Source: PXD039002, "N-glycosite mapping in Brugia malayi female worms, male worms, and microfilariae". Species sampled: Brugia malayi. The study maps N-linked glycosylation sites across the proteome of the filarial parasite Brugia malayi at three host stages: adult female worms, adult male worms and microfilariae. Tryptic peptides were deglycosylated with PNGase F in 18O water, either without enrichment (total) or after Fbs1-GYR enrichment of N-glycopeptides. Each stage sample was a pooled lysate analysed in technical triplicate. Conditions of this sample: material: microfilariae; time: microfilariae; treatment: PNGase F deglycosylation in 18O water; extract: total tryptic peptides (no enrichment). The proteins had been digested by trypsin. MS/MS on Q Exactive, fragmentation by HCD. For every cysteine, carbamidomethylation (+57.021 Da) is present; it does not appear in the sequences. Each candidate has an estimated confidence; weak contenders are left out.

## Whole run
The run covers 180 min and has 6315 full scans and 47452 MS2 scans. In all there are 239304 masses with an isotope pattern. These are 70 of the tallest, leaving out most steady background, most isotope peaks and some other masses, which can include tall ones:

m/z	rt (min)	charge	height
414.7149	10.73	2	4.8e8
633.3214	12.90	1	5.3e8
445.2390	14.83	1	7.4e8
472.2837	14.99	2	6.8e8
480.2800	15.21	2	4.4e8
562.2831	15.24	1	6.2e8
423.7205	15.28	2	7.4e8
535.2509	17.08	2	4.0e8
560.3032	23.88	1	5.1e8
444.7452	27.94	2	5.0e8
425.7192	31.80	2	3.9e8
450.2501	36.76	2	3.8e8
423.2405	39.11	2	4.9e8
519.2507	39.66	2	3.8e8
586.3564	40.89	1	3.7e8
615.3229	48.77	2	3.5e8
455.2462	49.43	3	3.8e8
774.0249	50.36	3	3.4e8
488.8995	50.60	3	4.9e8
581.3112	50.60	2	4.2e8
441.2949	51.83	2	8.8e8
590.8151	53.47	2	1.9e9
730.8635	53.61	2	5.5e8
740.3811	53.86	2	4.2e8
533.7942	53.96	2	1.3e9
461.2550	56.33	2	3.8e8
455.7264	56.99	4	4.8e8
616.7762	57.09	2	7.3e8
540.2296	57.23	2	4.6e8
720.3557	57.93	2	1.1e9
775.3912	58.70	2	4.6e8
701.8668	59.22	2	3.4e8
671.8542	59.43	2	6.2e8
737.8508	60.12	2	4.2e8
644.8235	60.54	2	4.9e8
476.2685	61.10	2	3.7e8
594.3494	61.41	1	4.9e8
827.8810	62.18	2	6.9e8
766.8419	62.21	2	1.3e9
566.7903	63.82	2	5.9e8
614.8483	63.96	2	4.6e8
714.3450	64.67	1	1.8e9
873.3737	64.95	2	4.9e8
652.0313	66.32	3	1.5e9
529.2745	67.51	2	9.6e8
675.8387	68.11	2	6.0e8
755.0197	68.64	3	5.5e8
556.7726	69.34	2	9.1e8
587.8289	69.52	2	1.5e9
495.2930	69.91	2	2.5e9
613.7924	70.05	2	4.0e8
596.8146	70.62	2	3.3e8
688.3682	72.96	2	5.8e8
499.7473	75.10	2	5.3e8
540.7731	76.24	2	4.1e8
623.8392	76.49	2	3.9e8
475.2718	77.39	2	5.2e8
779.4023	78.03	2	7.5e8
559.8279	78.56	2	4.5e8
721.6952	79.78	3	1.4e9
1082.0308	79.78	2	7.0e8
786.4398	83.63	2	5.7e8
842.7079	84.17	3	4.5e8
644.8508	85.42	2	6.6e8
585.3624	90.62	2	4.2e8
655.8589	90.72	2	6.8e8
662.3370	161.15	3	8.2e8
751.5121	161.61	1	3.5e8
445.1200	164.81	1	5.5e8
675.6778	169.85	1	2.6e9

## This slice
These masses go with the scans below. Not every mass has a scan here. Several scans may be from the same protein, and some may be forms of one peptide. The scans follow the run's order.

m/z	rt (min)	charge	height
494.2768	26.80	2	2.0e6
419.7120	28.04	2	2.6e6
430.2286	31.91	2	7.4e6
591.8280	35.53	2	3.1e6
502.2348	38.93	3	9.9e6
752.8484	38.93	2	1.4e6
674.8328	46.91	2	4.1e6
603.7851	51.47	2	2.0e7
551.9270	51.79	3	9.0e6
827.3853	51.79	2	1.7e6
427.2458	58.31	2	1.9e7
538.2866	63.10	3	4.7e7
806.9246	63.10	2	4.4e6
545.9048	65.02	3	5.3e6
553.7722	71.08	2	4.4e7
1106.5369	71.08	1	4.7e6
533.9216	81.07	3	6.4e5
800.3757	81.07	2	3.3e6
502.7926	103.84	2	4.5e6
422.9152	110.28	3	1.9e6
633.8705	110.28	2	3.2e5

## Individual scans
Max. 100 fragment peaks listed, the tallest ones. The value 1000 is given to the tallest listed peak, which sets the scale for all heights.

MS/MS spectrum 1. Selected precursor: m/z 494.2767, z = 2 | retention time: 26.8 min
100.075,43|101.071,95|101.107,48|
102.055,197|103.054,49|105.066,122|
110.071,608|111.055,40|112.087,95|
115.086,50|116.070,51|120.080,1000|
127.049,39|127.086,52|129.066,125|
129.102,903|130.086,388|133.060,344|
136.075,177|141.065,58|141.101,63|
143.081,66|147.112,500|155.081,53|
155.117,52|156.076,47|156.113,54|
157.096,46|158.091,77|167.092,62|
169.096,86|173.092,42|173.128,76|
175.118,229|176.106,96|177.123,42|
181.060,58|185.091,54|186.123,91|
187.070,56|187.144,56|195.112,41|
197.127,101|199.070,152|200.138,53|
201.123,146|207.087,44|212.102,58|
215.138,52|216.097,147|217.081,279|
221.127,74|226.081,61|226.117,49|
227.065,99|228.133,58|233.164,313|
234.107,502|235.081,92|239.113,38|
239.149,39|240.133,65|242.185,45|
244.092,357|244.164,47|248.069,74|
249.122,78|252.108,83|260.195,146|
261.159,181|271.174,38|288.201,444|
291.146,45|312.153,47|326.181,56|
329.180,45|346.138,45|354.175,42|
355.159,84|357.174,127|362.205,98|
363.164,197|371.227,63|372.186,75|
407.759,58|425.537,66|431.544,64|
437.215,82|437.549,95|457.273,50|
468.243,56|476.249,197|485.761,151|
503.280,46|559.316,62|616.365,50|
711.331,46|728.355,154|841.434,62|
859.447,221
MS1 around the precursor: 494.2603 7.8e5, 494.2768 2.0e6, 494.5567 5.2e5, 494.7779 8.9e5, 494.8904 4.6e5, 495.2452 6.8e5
Fragment assignments:
147.112	y1 +K
260.195	y2 +L
503.280	y4 +NE
616.365	y5 +I
859.447	y8 +GAD
186.123	b2 +KG
372.186	b4 +AD
728.355	b7 +INE
841.434	b8 +L
129.102	y1-H2O
130.086	y1-NH3
242.185	y2-H2O
371.227	y3-H2O
169.096	b2-NH3
239.149	b3-H2O
240.133	b3-NH3
354.175	b4-H2O
355.159	b4-NH3
468.243	b5-NH3
711.331	b7-NH3
101.107	a1
485.761	parent-NH3(2+)
102.055	immonium E
First choice: KGADINELK (probable, 90%)
Source protein: Sodium/potassium-transporting ATPase subunit alpha (bma-eat-6, A0A0K0J331)

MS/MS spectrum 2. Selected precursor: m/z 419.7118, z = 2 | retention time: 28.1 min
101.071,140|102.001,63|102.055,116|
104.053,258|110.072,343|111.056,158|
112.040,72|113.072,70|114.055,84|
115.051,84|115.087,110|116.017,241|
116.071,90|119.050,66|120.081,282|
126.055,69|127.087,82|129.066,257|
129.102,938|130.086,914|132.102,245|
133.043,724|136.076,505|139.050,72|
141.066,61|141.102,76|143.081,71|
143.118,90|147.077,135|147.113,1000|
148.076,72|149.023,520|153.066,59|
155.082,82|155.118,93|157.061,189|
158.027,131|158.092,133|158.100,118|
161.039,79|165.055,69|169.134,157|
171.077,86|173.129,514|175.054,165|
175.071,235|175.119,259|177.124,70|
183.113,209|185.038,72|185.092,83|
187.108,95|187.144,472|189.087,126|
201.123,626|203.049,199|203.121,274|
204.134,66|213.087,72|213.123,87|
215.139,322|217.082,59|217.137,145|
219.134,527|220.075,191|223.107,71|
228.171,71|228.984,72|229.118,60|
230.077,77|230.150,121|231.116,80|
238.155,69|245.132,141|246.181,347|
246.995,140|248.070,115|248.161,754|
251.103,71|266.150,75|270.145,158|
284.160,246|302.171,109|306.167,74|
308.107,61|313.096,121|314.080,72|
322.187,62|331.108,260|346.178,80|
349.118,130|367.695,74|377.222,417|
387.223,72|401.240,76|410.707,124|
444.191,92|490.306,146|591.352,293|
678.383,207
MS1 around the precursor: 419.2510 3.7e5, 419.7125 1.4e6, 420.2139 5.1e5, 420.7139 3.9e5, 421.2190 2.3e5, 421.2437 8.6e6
Fragment assignments:
147.113	y1 +K
246.181	y2 +V
377.222	y3 +M
490.306	y4 +I
591.352	y5 +T
678.383	y6 +S
248.070	b2 +CS
349.118	b3 +T
129.102	y1-H2O
130.086	y1-NH3
228.171	y2-H2O
331.108	b3-H2O
444.191	b4-H2O
133.043	a1
220.075	a2
410.707	parent-H2O(2+)
284.160	internal STI-H2O
302.171	internal STI
346.178	internal TIM
104.053	immonium M
First choice: CSTIMVK (secure, 99%)
Source protein: Sodium/potassium-transporting ATPase subunit alpha (bma-eat-6, A0A0K0J331)

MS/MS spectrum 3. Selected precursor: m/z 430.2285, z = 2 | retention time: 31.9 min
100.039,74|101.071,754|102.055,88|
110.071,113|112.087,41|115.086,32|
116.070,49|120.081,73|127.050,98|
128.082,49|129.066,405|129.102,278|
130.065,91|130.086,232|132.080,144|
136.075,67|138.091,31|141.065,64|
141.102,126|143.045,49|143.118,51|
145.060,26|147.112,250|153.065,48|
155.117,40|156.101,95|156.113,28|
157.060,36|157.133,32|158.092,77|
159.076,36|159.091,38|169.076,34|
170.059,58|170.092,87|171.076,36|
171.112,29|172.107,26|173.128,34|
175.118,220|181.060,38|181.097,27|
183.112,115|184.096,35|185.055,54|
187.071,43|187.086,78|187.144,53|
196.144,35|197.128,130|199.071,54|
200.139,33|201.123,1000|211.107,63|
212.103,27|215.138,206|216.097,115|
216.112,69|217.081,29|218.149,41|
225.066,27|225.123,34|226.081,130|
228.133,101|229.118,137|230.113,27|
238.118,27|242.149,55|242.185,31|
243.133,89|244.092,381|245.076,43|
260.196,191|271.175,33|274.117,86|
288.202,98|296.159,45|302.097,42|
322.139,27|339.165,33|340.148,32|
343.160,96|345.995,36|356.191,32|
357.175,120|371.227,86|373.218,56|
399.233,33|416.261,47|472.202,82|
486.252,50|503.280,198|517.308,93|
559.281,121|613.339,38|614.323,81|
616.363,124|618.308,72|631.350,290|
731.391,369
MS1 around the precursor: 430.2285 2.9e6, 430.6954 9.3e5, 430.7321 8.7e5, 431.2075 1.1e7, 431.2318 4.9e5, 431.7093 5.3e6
Against scan 1, the neutral mass is about 128.10 Da lighter. Recurring here: scan 1's y1, y2, y4 and y5. Moved by the same mass: scan 1's b4 to 244.092 (b3 here).
Fragment assignments:
147.112	y1 +K
260.196	y2 +L
503.280	y4 +NE
616.363	y5 +I
731.391	y6 +D
129.066	b2 +GA
244.092	b3 +D
357.175	b4 +I
129.102	y1-H2O
130.086	y1-NH3
242.185	y2-H2O
371.227	y3-H2O
486.252	y4-NH3
226.081	b3-H2O
339.165	b4-H2O
101.071	a2
216.097	a3
343.160	internal DIN
472.202	internal DINE
102.055	immonium E
First choice: GADINELK (favoured, 80%)
Source protein: Sodium/potassium-transporting ATPase subunit alpha (bma-eat-6, A0A0K0J331), if the peptide is right

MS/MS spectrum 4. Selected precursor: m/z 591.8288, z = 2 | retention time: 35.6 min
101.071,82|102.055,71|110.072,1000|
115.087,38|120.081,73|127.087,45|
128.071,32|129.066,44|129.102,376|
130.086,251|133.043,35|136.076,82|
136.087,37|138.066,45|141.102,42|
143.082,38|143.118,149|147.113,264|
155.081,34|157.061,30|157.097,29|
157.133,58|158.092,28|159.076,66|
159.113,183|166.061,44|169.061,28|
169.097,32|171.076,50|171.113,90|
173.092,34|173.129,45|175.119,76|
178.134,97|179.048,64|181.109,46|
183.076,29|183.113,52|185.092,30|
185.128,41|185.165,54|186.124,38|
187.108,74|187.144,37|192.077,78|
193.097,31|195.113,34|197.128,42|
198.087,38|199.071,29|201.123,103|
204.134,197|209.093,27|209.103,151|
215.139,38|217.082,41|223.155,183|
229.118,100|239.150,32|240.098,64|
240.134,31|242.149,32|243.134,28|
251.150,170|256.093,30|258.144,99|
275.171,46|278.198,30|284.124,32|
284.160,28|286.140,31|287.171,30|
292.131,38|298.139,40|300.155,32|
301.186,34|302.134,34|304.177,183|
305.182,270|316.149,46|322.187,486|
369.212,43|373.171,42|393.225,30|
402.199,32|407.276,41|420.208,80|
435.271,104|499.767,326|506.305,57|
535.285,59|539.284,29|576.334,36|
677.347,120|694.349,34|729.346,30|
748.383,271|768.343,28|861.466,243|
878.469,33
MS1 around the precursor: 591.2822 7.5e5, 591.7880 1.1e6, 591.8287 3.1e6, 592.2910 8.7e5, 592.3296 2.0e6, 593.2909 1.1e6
Fragment assignments:
147.113	y1 +K
204.134	y2 +G
305.182	y3 +T
420.208	y4 +D
677.347	y7 +SGL
748.383	y8 +A
861.466	y9 +L
499.767	y10(2+) +H
535.285	y11(2+) +A
185.128	b2 +IA
322.187	b3 +H
435.271	b4 +L
506.305	b5 +A
878.469	b9
129.102	y1-H2O
130.086	y1-NH3
186.124	y2-H2O
187.108	y2-NH3
287.171	y3-H2O
402.199	y4-H2O
304.177	b3-H2O
157.133	a2
407.276	a4
143.118	internal GL-CO
159.076	internal AS
171.113	internal GL
181.109	internal AH-CO
199.071	internal DT-H2O
201.123	internal LD-CO
209.103	internal AH
217.082	internal DT
223.155	internal HL-CO
229.118	internal LD
240.134	internal SGL-H2O
251.150	internal HL
258.144	internal SGL
286.140	internal GLD
373.171	internal SGLD
393.225	internal AHLA
110.072	immonium H
First choice: IAHLASGLDTGK (secure, 99%)
Source protein: Sodium/potassium-transporting ATPase subunit alpha (bma-eat-6, A0A0K0J331)

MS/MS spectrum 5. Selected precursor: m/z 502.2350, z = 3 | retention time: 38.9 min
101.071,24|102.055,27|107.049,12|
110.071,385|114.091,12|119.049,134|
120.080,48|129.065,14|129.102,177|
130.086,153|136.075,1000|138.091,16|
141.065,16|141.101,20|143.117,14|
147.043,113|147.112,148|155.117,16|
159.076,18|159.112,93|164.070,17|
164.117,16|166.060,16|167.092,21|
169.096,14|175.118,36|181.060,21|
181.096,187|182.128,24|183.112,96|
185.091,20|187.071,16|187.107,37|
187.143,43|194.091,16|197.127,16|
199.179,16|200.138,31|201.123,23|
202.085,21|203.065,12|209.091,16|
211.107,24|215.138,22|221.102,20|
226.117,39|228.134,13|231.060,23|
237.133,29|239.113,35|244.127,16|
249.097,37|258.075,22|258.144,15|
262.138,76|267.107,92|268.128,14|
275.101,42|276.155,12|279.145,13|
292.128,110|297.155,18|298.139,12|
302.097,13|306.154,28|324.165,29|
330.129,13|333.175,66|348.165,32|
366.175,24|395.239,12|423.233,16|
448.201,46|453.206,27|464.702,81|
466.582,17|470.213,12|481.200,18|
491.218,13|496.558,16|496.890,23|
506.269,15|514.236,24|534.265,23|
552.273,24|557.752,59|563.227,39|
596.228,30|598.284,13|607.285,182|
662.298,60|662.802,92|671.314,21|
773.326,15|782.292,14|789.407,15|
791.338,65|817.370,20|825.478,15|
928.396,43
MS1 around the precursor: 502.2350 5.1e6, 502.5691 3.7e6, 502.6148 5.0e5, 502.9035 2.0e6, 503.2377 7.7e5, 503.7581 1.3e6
Fragment assignments:
147.112	y1 +K
262.138	y2 +D
333.175	y3 +A
167.092	y3(2+)
448.201	y4 +D
563.227	y5 +D
662.298	y6 +V
791.338	y7 +E
928.396	y8 +H
464.702	y8(2+)
514.236	y9(2+) +V
557.752	y10(2+) +S
607.285	y11(2+) +V
671.314	y12(2+) +Q
292.128	b2 +YQ
129.102	y1-H2O
130.086	y1-NH3
244.127	y2-H2O
773.326	y7-H2O
598.284	y11-H2O(2+)
662.802	y12-NH3(2+)
275.101	b2-NH3
496.558	parent-NH3(3+)
159.076	internal DA-CO
159.112	internal VS-CO
169.096	internal VS-H2O
187.071	internal DA
187.107	internal VS
200.138	internal QV-CO
203.065	internal DD-CO
228.134	internal QV
231.060	internal DD
237.133	internal VH
239.113	internal HE-CO
249.097	internal HE-H2O
267.107	internal HE
302.097	internal DDA
306.154	internal SVH-H2O
324.165	internal SVH
330.129	internal VDD
348.165	internal VHE-H2O
366.175	internal VHE
423.233	internal VSVH
453.206	internal SVHE
481.200	internal HEVD
101.071	immonium Q
102.055	immonium E
110.071	immonium H
136.075	immonium Y
496.890	parent-NH3(3+) iso1
First choice: YQVSVHEVDDADK (secure, 99%)
Source protein: Sodium/potassium-transporting ATPase subunit alpha (bma-eat-6, A0A0K0J331)

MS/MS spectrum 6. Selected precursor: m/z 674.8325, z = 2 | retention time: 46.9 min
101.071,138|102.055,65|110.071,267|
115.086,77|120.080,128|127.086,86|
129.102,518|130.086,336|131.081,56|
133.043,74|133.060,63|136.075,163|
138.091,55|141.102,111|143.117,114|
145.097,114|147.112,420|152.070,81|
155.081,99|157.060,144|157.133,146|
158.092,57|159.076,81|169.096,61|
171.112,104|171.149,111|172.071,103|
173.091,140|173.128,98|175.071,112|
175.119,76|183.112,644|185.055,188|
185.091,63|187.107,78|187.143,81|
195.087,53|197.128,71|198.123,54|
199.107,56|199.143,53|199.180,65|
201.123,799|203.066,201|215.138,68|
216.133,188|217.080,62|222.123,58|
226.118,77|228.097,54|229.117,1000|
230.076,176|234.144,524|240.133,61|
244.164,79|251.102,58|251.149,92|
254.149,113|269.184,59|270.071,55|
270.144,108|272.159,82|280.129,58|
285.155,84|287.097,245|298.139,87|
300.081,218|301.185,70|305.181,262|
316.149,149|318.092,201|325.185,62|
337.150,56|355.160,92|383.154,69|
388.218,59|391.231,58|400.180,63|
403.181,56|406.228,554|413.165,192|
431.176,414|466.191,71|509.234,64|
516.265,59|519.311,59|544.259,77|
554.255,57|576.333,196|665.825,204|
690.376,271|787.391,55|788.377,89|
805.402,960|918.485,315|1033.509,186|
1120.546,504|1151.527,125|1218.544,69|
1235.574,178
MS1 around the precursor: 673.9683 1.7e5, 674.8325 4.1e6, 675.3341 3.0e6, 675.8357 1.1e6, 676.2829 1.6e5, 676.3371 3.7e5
Fragment assignments:
147.112	y1 +K
234.144	y2 +S
305.181	y3 +A
406.228	y4 +T
519.311	y5 +L
576.333	y6 +G
690.376	y7 +N
805.402	y8 +D
918.485	y9 +I
1033.509	y10 +D
1120.546	y11 +S
1235.574	y12 +D
229.117	b2 +LD
316.149	b3 +S
431.176	b4 +D
544.259	b5 +I
129.102	y1-H2O
130.086	y1-NH3
216.133	y2-H2O
388.218	y4-H2O
787.391	y8-H2O
788.377	y8-NH3
1218.544	y12-NH3
298.139	b3-H2O
413.165	b4-H2O
201.123	a2
403.181	a4
516.265	a5
665.825	parent-H2O(2+)
131.081	internal AS-CO
143.117	internal GL-CO
145.097	internal TA-CO
155.081	internal TA-H2O
159.076	internal AS
171.112	internal GL
172.071	internal NG
173.091	internal TA
175.071	internal DS-CO
185.055	internal DS-H2O
187.143	internal LT-CO
197.128	internal LT-H2O
203.066	internal DS
215.138	internal LT
230.076	internal DN
254.149	internal GLT-H2O
272.159	internal GLT
285.155	internal NGL
287.097	internal DNG
300.081	internal DSD-H2O
318.092	internal DSD
400.180	internal IDNG
First choice: LDSDIDNGLTASK (secure, 99%)
Source protein: Sodium/potassium-transporting ATPase subunit alpha (bma-eat-6, A0A0K0J331)

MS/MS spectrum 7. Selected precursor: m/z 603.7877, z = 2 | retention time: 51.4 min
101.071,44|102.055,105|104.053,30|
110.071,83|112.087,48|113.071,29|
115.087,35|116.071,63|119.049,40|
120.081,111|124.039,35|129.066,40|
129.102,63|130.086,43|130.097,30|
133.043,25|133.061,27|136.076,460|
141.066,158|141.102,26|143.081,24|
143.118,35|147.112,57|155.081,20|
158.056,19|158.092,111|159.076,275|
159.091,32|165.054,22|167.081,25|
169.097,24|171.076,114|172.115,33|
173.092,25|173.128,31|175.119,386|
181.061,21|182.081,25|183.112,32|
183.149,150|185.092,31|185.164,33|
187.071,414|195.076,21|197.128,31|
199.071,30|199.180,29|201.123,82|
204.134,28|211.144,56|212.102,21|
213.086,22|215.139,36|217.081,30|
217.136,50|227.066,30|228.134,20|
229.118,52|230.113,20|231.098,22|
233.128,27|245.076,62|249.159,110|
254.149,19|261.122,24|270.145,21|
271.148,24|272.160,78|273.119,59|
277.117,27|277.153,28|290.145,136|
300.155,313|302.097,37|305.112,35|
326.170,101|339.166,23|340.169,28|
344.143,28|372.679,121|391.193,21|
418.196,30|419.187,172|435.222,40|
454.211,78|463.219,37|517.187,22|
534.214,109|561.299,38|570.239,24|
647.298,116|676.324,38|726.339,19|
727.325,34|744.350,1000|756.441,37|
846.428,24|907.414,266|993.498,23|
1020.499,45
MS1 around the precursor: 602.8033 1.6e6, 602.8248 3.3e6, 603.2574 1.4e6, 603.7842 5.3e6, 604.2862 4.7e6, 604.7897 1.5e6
Fragment assignments:
175.119	y1 +R
290.145	y2 +D
419.187	y3 +E
534.214	y4 +D
647.298	y5 +L
744.350	y6 +P
372.679	y6(2+)
907.414	y7 +Y
454.211	y7(2+)
1020.499	y8 +I
187.071	b2 +GE
300.155	b3 +I
463.219	b4 +Y
158.092	y1-NH3
273.119	y2-NH3
517.187	y4-NH3
726.339	y6-H2O
727.325	y6-NH3
159.076	a2
272.160	a3
435.222	a4
183.149	internal PL-CO
201.123	internal LD-CO
211.144	internal PL
217.081	internal DE-CO
227.066	internal DE-H2O
229.118	internal LD
233.128	internal YP-CO
245.076	internal DE
249.159	internal IY-CO
261.122	internal YP
277.153	internal IY
326.170	internal PLD
570.239	internal PLDED
102.055	immonium E
112.087	immonium R-NH3
136.076	immonium Y
First choice: GEIYPLDEDR (secure, 99%)
Source protein: Sodium/potassium-transporting ATPase subunit alpha (bma-eat-6, A0A0K0J331)

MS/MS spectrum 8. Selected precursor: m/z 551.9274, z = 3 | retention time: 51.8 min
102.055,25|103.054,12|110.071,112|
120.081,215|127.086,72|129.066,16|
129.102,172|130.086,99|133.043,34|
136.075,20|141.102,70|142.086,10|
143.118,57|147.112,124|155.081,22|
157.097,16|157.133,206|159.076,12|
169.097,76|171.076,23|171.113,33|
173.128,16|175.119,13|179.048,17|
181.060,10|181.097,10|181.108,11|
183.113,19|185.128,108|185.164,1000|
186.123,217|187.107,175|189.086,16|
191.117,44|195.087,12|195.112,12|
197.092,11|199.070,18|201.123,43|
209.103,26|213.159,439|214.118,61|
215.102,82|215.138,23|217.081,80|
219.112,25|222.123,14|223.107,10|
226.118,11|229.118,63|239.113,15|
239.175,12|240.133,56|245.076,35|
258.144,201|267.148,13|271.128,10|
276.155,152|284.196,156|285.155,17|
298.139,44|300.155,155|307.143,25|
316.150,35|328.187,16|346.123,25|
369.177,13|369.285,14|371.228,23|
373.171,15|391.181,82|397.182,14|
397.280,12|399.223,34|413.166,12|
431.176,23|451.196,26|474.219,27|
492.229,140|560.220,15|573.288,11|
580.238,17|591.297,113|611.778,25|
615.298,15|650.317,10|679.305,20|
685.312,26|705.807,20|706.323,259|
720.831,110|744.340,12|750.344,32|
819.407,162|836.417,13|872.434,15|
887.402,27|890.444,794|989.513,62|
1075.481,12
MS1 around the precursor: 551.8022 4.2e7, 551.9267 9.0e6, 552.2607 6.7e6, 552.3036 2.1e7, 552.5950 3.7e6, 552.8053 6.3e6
Fragment assignments:
147.112	y1 +K
307.143	y2 +C
451.196	y4 +GS
580.238	y5 +E
679.305	y6 +V
750.344	y7 +A
887.402	y8 +H
1075.481	y10 +ST
611.778	y11(2+) +F
685.312	y12(2+) +F
720.831	y13(2+) +A
214.118	b2 +NV
285.155	b3 +A
129.102	y1-H2O
130.086	y1-NH3
197.092	b2-NH3
267.148	b3-H2O
186.123	a2
102.055	immonium E
110.071	immonium H
120.081	immonium F
133.043	immonium C(cam)
First choice: NVAFFSTHAVEGSCK (secure, 99%)
Source protein: Sodium/potassium-transporting ATPase subunit alpha (bma-eat-6, A0A0K0J331)
Likely co-fragmented peptide: LVAIDVTDEK, 2+, precursor 551.80. Ions: b2 213.159, y2 276.155, b3 284.196, y3 391.181, b4 397.280, y4 492.229, y5 591.297, y6 706.323, y7 819.407, y8 890.444, y9 989.513

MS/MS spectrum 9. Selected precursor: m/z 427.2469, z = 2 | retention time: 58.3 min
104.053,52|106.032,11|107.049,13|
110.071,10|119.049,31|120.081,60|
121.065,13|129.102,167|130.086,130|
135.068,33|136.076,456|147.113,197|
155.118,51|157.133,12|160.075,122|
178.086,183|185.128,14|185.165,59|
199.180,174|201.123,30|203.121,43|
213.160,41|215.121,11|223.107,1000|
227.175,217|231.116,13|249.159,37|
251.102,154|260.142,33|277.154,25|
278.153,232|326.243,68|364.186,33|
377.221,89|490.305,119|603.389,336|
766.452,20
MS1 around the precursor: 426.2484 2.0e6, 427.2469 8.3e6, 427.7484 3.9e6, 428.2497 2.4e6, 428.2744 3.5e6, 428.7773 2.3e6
Fragment assignments:
147.113	y1 +K
278.153	y2 +M
377.221	y3 +V
490.305	y4 +L
603.389	y5 +L
766.452	y6 +Y
251.102	b2 +SY
364.186	b3 +L
129.102	y1-H2O
130.086	y1-NH3
260.142	y2-H2O
223.107	a2
185.165	internal LV-CO
199.180	internal LL-CO
203.121	internal VM-CO
213.160	internal LV
227.175	internal LL
231.116	internal VM
249.159	internal YL-CO
277.154	internal YL
326.243	internal LLV
104.053	immonium M
136.076	immonium Y
First choice: SYLLVMK (secure, 99%)
Source protein: Sodium/potassium-transporting ATPase subunit alpha (bma-eat-6, A0A0K0J331)

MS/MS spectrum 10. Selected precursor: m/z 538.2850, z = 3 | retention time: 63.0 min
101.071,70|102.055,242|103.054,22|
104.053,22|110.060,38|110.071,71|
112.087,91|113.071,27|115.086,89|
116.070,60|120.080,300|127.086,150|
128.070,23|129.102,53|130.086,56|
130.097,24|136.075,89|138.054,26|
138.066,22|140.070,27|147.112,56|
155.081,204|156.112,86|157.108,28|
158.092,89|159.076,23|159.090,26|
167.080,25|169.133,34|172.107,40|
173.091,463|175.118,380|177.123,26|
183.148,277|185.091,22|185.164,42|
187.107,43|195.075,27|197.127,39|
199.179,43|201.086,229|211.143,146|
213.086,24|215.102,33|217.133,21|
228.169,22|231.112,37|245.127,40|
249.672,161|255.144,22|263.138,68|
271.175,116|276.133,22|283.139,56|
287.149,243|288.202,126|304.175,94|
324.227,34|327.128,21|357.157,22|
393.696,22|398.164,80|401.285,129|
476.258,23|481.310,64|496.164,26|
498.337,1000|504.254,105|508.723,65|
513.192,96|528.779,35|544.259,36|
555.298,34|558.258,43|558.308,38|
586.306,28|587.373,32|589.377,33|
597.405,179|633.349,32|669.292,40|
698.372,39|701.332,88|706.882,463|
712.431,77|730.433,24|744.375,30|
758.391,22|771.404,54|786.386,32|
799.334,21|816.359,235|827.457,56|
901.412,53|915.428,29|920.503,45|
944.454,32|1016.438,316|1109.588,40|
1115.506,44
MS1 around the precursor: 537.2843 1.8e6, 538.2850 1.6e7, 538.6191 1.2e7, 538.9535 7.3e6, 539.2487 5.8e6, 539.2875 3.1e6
Fragment assignments:
175.118	y1 +R
288.202	y2 +L
401.285	y3 +I
498.337	y4 +P
249.672	y4(2+)
597.405	y5 +V
712.431	y6 +D
827.457	y7 +D
1109.588	y10 +PGQ
555.298	y10(2+)
633.349	y11(2+) +R
706.882	y12(2+) +F
771.404	y13(2+) +E
201.086	b2 +AE
504.254	b4 +FR
786.386	b7 +PGQ
393.696	b7(2+)
901.412	b8 +D
1016.438	b9 +D
508.723	b9(2+)
1115.506	b10 +V
558.258	b10(2+)
157.108	y1-H2O
158.092	y1-NH3
271.175	y2-NH3
481.310	y4-NH3
698.372	y12-NH3(2+)
173.091	a2
476.258	a4
758.391	a7
127.086	internal PG-CO
155.081	internal PG
169.133	internal VP-CO
183.148	internal PI-CO
187.107	internal DV-CO
197.127	internal VP
211.143	internal PI
215.102	internal DV
283.139	internal PGQ
304.175	internal FR
324.227	internal PIL
398.164	internal PGQD
513.192	internal PGQDD
101.071	immonium Q
102.055	immonium E
112.087	immonium R-NH3
120.080	immonium F
First choice: AEFRPGQDDVPILR (secure, 99%)
Source protein: Sodium/potassium-transporting ATPase subunit alpha (bma-eat-6, A0A0K0J331)

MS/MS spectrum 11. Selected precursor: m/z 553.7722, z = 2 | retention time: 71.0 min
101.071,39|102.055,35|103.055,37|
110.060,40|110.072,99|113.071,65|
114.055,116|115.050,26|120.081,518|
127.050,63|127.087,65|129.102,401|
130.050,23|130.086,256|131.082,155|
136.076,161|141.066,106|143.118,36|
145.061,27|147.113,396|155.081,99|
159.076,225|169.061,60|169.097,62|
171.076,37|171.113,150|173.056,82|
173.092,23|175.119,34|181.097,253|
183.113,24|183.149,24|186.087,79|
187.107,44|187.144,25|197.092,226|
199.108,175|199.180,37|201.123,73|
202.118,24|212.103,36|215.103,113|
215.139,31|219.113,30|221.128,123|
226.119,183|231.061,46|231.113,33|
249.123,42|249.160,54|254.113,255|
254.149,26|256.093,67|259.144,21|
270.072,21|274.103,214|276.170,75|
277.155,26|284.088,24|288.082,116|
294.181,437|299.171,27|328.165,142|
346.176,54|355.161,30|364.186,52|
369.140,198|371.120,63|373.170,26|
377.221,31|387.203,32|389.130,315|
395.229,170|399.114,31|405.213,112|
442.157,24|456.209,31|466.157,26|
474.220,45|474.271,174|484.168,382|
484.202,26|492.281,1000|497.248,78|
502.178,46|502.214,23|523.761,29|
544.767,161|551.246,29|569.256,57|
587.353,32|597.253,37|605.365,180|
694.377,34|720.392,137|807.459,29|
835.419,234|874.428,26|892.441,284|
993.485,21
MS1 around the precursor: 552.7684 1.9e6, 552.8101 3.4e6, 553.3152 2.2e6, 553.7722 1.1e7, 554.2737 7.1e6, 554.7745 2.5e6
Fragment assignments:
147.113	y1 +K
294.181	y2 +F
395.229	y3 +T
492.281	y4 +P
605.365	y5 +I
720.392	y6 +D
835.419	y7 +D
892.441	y8 +G
993.485	y9 +T
497.248	y9(2+)
114.055	b1 +[Acetyl]-A
215.103	b2 +T
502.178	b5 +GDD
129.102	y1-H2O
130.086	y1-NH3
276.170	y2-H2O
277.155	y2-NH3
377.221	y3-H2O
474.271	y4-H2O
587.353	y5-H2O
874.428	y8-H2O
197.092	b2-H2O
254.113	b3-H2O
369.140	b4-H2O
484.168	b5-H2O
597.253	b6-H2O
187.107	a2
544.767	parent-H2O(2+)
131.082	internal TG-CO
141.066	internal TG-H2O
145.061	internal GD-CO
159.076	internal TG
171.113	internal PT-CO
173.056	internal GD
181.097	internal PT-H2O
199.108	internal PT
221.128	internal TF-CO
231.061	internal DD
231.113	internal TF-H2O
249.123	internal TF
256.093	internal TGD-H2O
274.103	internal TGD
288.082	internal GDD
328.165	internal PTF-H2O
346.176	internal PTF
389.130	internal TGDD
120.081	immonium F
First choice: [Acetyl]-ATGDDIPTFK (secure, 99%)
Source protein: GTP-binding nuclear protein Ran (Bm1_44725, P38542)

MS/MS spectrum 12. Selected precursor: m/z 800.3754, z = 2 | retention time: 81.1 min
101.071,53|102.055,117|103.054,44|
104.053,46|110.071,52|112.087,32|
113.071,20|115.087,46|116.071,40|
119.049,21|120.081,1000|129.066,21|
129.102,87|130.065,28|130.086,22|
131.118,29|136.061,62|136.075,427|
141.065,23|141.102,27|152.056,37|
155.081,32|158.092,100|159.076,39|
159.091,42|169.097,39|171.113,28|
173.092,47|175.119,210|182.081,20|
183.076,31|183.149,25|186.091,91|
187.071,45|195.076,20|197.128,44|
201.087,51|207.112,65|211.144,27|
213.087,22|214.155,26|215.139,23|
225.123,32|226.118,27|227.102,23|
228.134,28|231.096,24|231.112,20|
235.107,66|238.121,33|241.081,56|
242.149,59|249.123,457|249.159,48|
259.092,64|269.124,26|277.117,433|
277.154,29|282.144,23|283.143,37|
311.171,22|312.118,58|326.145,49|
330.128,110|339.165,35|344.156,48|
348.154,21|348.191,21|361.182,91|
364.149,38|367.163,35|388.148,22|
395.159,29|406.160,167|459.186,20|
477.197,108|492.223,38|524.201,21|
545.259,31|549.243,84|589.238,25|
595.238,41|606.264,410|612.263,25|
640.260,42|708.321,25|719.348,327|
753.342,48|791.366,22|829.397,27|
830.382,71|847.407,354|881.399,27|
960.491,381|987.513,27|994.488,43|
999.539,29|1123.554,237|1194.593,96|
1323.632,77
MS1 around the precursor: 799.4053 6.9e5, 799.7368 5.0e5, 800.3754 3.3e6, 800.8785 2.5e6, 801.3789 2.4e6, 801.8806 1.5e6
Fragment assignments:
175.119	y1 +R
361.182	y3 +GE
492.223	y4 +M
549.243	y5 +G
606.264	y6 +G
719.348	y7 +L
847.407	y8 +Q
960.491	y9 +L
1123.554	y10 +Y
1194.593	y11 +A
1323.632	y12 +E
277.117	b2 +FE
406.160	b3 +E
477.197	b4 +A
640.260	b5 +Y
753.342	b6 +L
881.399	b7 +Q
994.488	b8 +L
158.092	y1-NH3
344.156	y3-NH3
589.238	y6-NH3
829.397	y8-H2O
830.382	y8-NH3
388.148	b3-H2O
459.186	b4-H2O
249.123	a2
612.263	a5
791.366	parent-H2O(2+)
159.076	internal GE-CO
171.113	internal LG
173.092	internal EA-CO
183.076	internal EA-H2O
187.071	internal GE
201.087	internal EA
207.112	internal AY-CO
214.155	internal LQ-CO
228.134	internal LGG
231.096	internal EE-CO
235.107	internal AY
241.081	internal EE-H2O
242.149	internal LQ
249.159	internal YL-CO
259.092	internal EE
277.154	internal YL
312.118	internal EEA-H2O
330.128	internal EEA
348.191	internal AYL
364.149	internal EAY
101.071	immonium Q
102.055	immonium E
104.053	immonium M
112.087	immonium R-NH3
120.081	immonium F
136.075	immonium Y
First choice: FEEAYLQLGGMGER (secure, 99%)
Source protein: Sodium/potassium-transporting ATPase subunit alpha (bma-eat-6, A0A0K0J331)

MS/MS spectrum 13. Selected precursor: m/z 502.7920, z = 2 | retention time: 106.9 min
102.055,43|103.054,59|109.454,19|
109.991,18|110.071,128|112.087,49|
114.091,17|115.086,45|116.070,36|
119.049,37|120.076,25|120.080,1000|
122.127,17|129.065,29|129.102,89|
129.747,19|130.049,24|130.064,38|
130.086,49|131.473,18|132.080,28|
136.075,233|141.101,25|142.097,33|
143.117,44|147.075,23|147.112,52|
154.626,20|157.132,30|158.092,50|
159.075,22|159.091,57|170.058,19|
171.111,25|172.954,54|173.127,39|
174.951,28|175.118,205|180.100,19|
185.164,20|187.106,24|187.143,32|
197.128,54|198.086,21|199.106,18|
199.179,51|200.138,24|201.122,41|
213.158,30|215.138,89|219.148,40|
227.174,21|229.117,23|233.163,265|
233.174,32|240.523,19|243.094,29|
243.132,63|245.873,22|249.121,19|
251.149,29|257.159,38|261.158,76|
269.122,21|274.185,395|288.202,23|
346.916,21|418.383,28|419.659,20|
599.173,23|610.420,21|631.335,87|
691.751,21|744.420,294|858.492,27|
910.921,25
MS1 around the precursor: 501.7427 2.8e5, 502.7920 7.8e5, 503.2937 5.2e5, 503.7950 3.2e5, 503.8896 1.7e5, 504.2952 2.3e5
Fragment assignments: none
First choice: no confident match

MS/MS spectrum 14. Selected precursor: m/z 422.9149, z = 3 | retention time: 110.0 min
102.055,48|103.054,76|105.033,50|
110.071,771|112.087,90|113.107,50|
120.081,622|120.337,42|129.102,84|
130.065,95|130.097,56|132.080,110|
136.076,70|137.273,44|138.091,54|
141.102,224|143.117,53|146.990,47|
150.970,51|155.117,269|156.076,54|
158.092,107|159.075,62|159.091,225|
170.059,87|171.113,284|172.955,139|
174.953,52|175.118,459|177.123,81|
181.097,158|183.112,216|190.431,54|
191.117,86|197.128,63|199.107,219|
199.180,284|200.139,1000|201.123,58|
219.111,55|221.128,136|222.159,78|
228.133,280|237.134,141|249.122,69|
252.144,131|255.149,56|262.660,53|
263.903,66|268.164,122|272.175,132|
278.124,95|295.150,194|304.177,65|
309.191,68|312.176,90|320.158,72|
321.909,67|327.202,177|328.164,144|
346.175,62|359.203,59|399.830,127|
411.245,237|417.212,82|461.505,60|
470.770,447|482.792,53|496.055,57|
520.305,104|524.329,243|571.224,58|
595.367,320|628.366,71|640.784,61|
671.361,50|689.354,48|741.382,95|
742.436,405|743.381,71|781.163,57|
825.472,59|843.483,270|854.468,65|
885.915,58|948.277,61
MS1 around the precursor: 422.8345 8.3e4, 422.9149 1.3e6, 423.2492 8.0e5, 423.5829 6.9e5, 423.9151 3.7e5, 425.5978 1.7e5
Fragment assignments:
175.118	y1 +R
312.176	y2 +H
411.245	y3 +V
524.329	y4 +L
595.367	y5 +A
742.436	y6 +F
843.483	y7 +T
470.770	y8(2+) +P
520.305	y9(2+) +V
228.133	b2 +NL
327.202	b3 +V
158.092	y1-NH3
295.150	y2-NH3
825.472	y7-H2O
309.191	b3-H2O
200.139	a2
171.113	internal PT-CO
181.097	internal PT-H2O
191.117	internal FA-CO
197.128	internal VP
199.107	internal PT
219.111	internal FA
221.128	internal TF-CO
237.134	internal VH
249.122	internal TF
320.158	internal TFA
328.164	internal PTF-H2O
346.175	internal PTF
417.212	internal PTFA
110.071	immonium H
112.087	immonium R-NH3
120.081	immonium F
First choice: NLVPTFALVHR (secure, 99%)
Source protein: Sodium/potassium-transporting ATPase subunit alpha (bma-eat-6, A0A0K0J331)

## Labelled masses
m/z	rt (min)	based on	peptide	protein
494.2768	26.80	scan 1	KGADINELK	bma-eat-6
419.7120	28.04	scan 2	CSTIMVK	bma-eat-6
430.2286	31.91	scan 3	GADINELK (uncertain)	bma-eat-6, if the peptide is right
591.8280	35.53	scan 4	IAHLASGLDTGK	bma-eat-6
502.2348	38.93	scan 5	YQVSVHEVDDADK	bma-eat-6
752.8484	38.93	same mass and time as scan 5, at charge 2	YQVSVHEVDDADK	bma-eat-6
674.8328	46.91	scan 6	LDSDIDNGLTASK	bma-eat-6
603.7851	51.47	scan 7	GEIYPLDEDR	bma-eat-6
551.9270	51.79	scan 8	NVAFFSTHAVEGSCK	bma-eat-6
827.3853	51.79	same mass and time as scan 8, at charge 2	NVAFFSTHAVEGSCK	bma-eat-6
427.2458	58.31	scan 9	SYLLVMK	bma-eat-6
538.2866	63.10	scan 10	AEFRPGQDDVPILR	bma-eat-6
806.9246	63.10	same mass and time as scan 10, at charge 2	AEFRPGQDDVPILR	bma-eat-6
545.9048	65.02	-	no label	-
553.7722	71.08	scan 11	[Acetyl]-ATGDDIPTFK	Bm1_44725
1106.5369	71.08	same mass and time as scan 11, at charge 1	[Acetyl]-ATGDDIPTFK	Bm1_44725
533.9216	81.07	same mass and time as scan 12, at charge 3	FEEAYLQLGGMGER	bma-eat-6
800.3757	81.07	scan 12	FEEAYLQLGGMGER	bma-eat-6
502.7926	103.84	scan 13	no label	-
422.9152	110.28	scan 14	NLVPTFALVHR	bma-eat-6
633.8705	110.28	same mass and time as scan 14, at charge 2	NLVPTFALVHR	bma-eat-6

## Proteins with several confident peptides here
- Scans 1, 2, 4, 5, 6, 7, 8, 9, 10, 12 and 14: 11 peptides of Sodium/potassium-transporting ATPase subunit alpha (bma-eat-6, A0A0K0J331). These scans cover residues 17-25, 44-56, 152-162, 230-244, 259-270, 421-434, 478-497, 507-523 and 527-540 of its 1012 residues. Scan 3 may belong here too.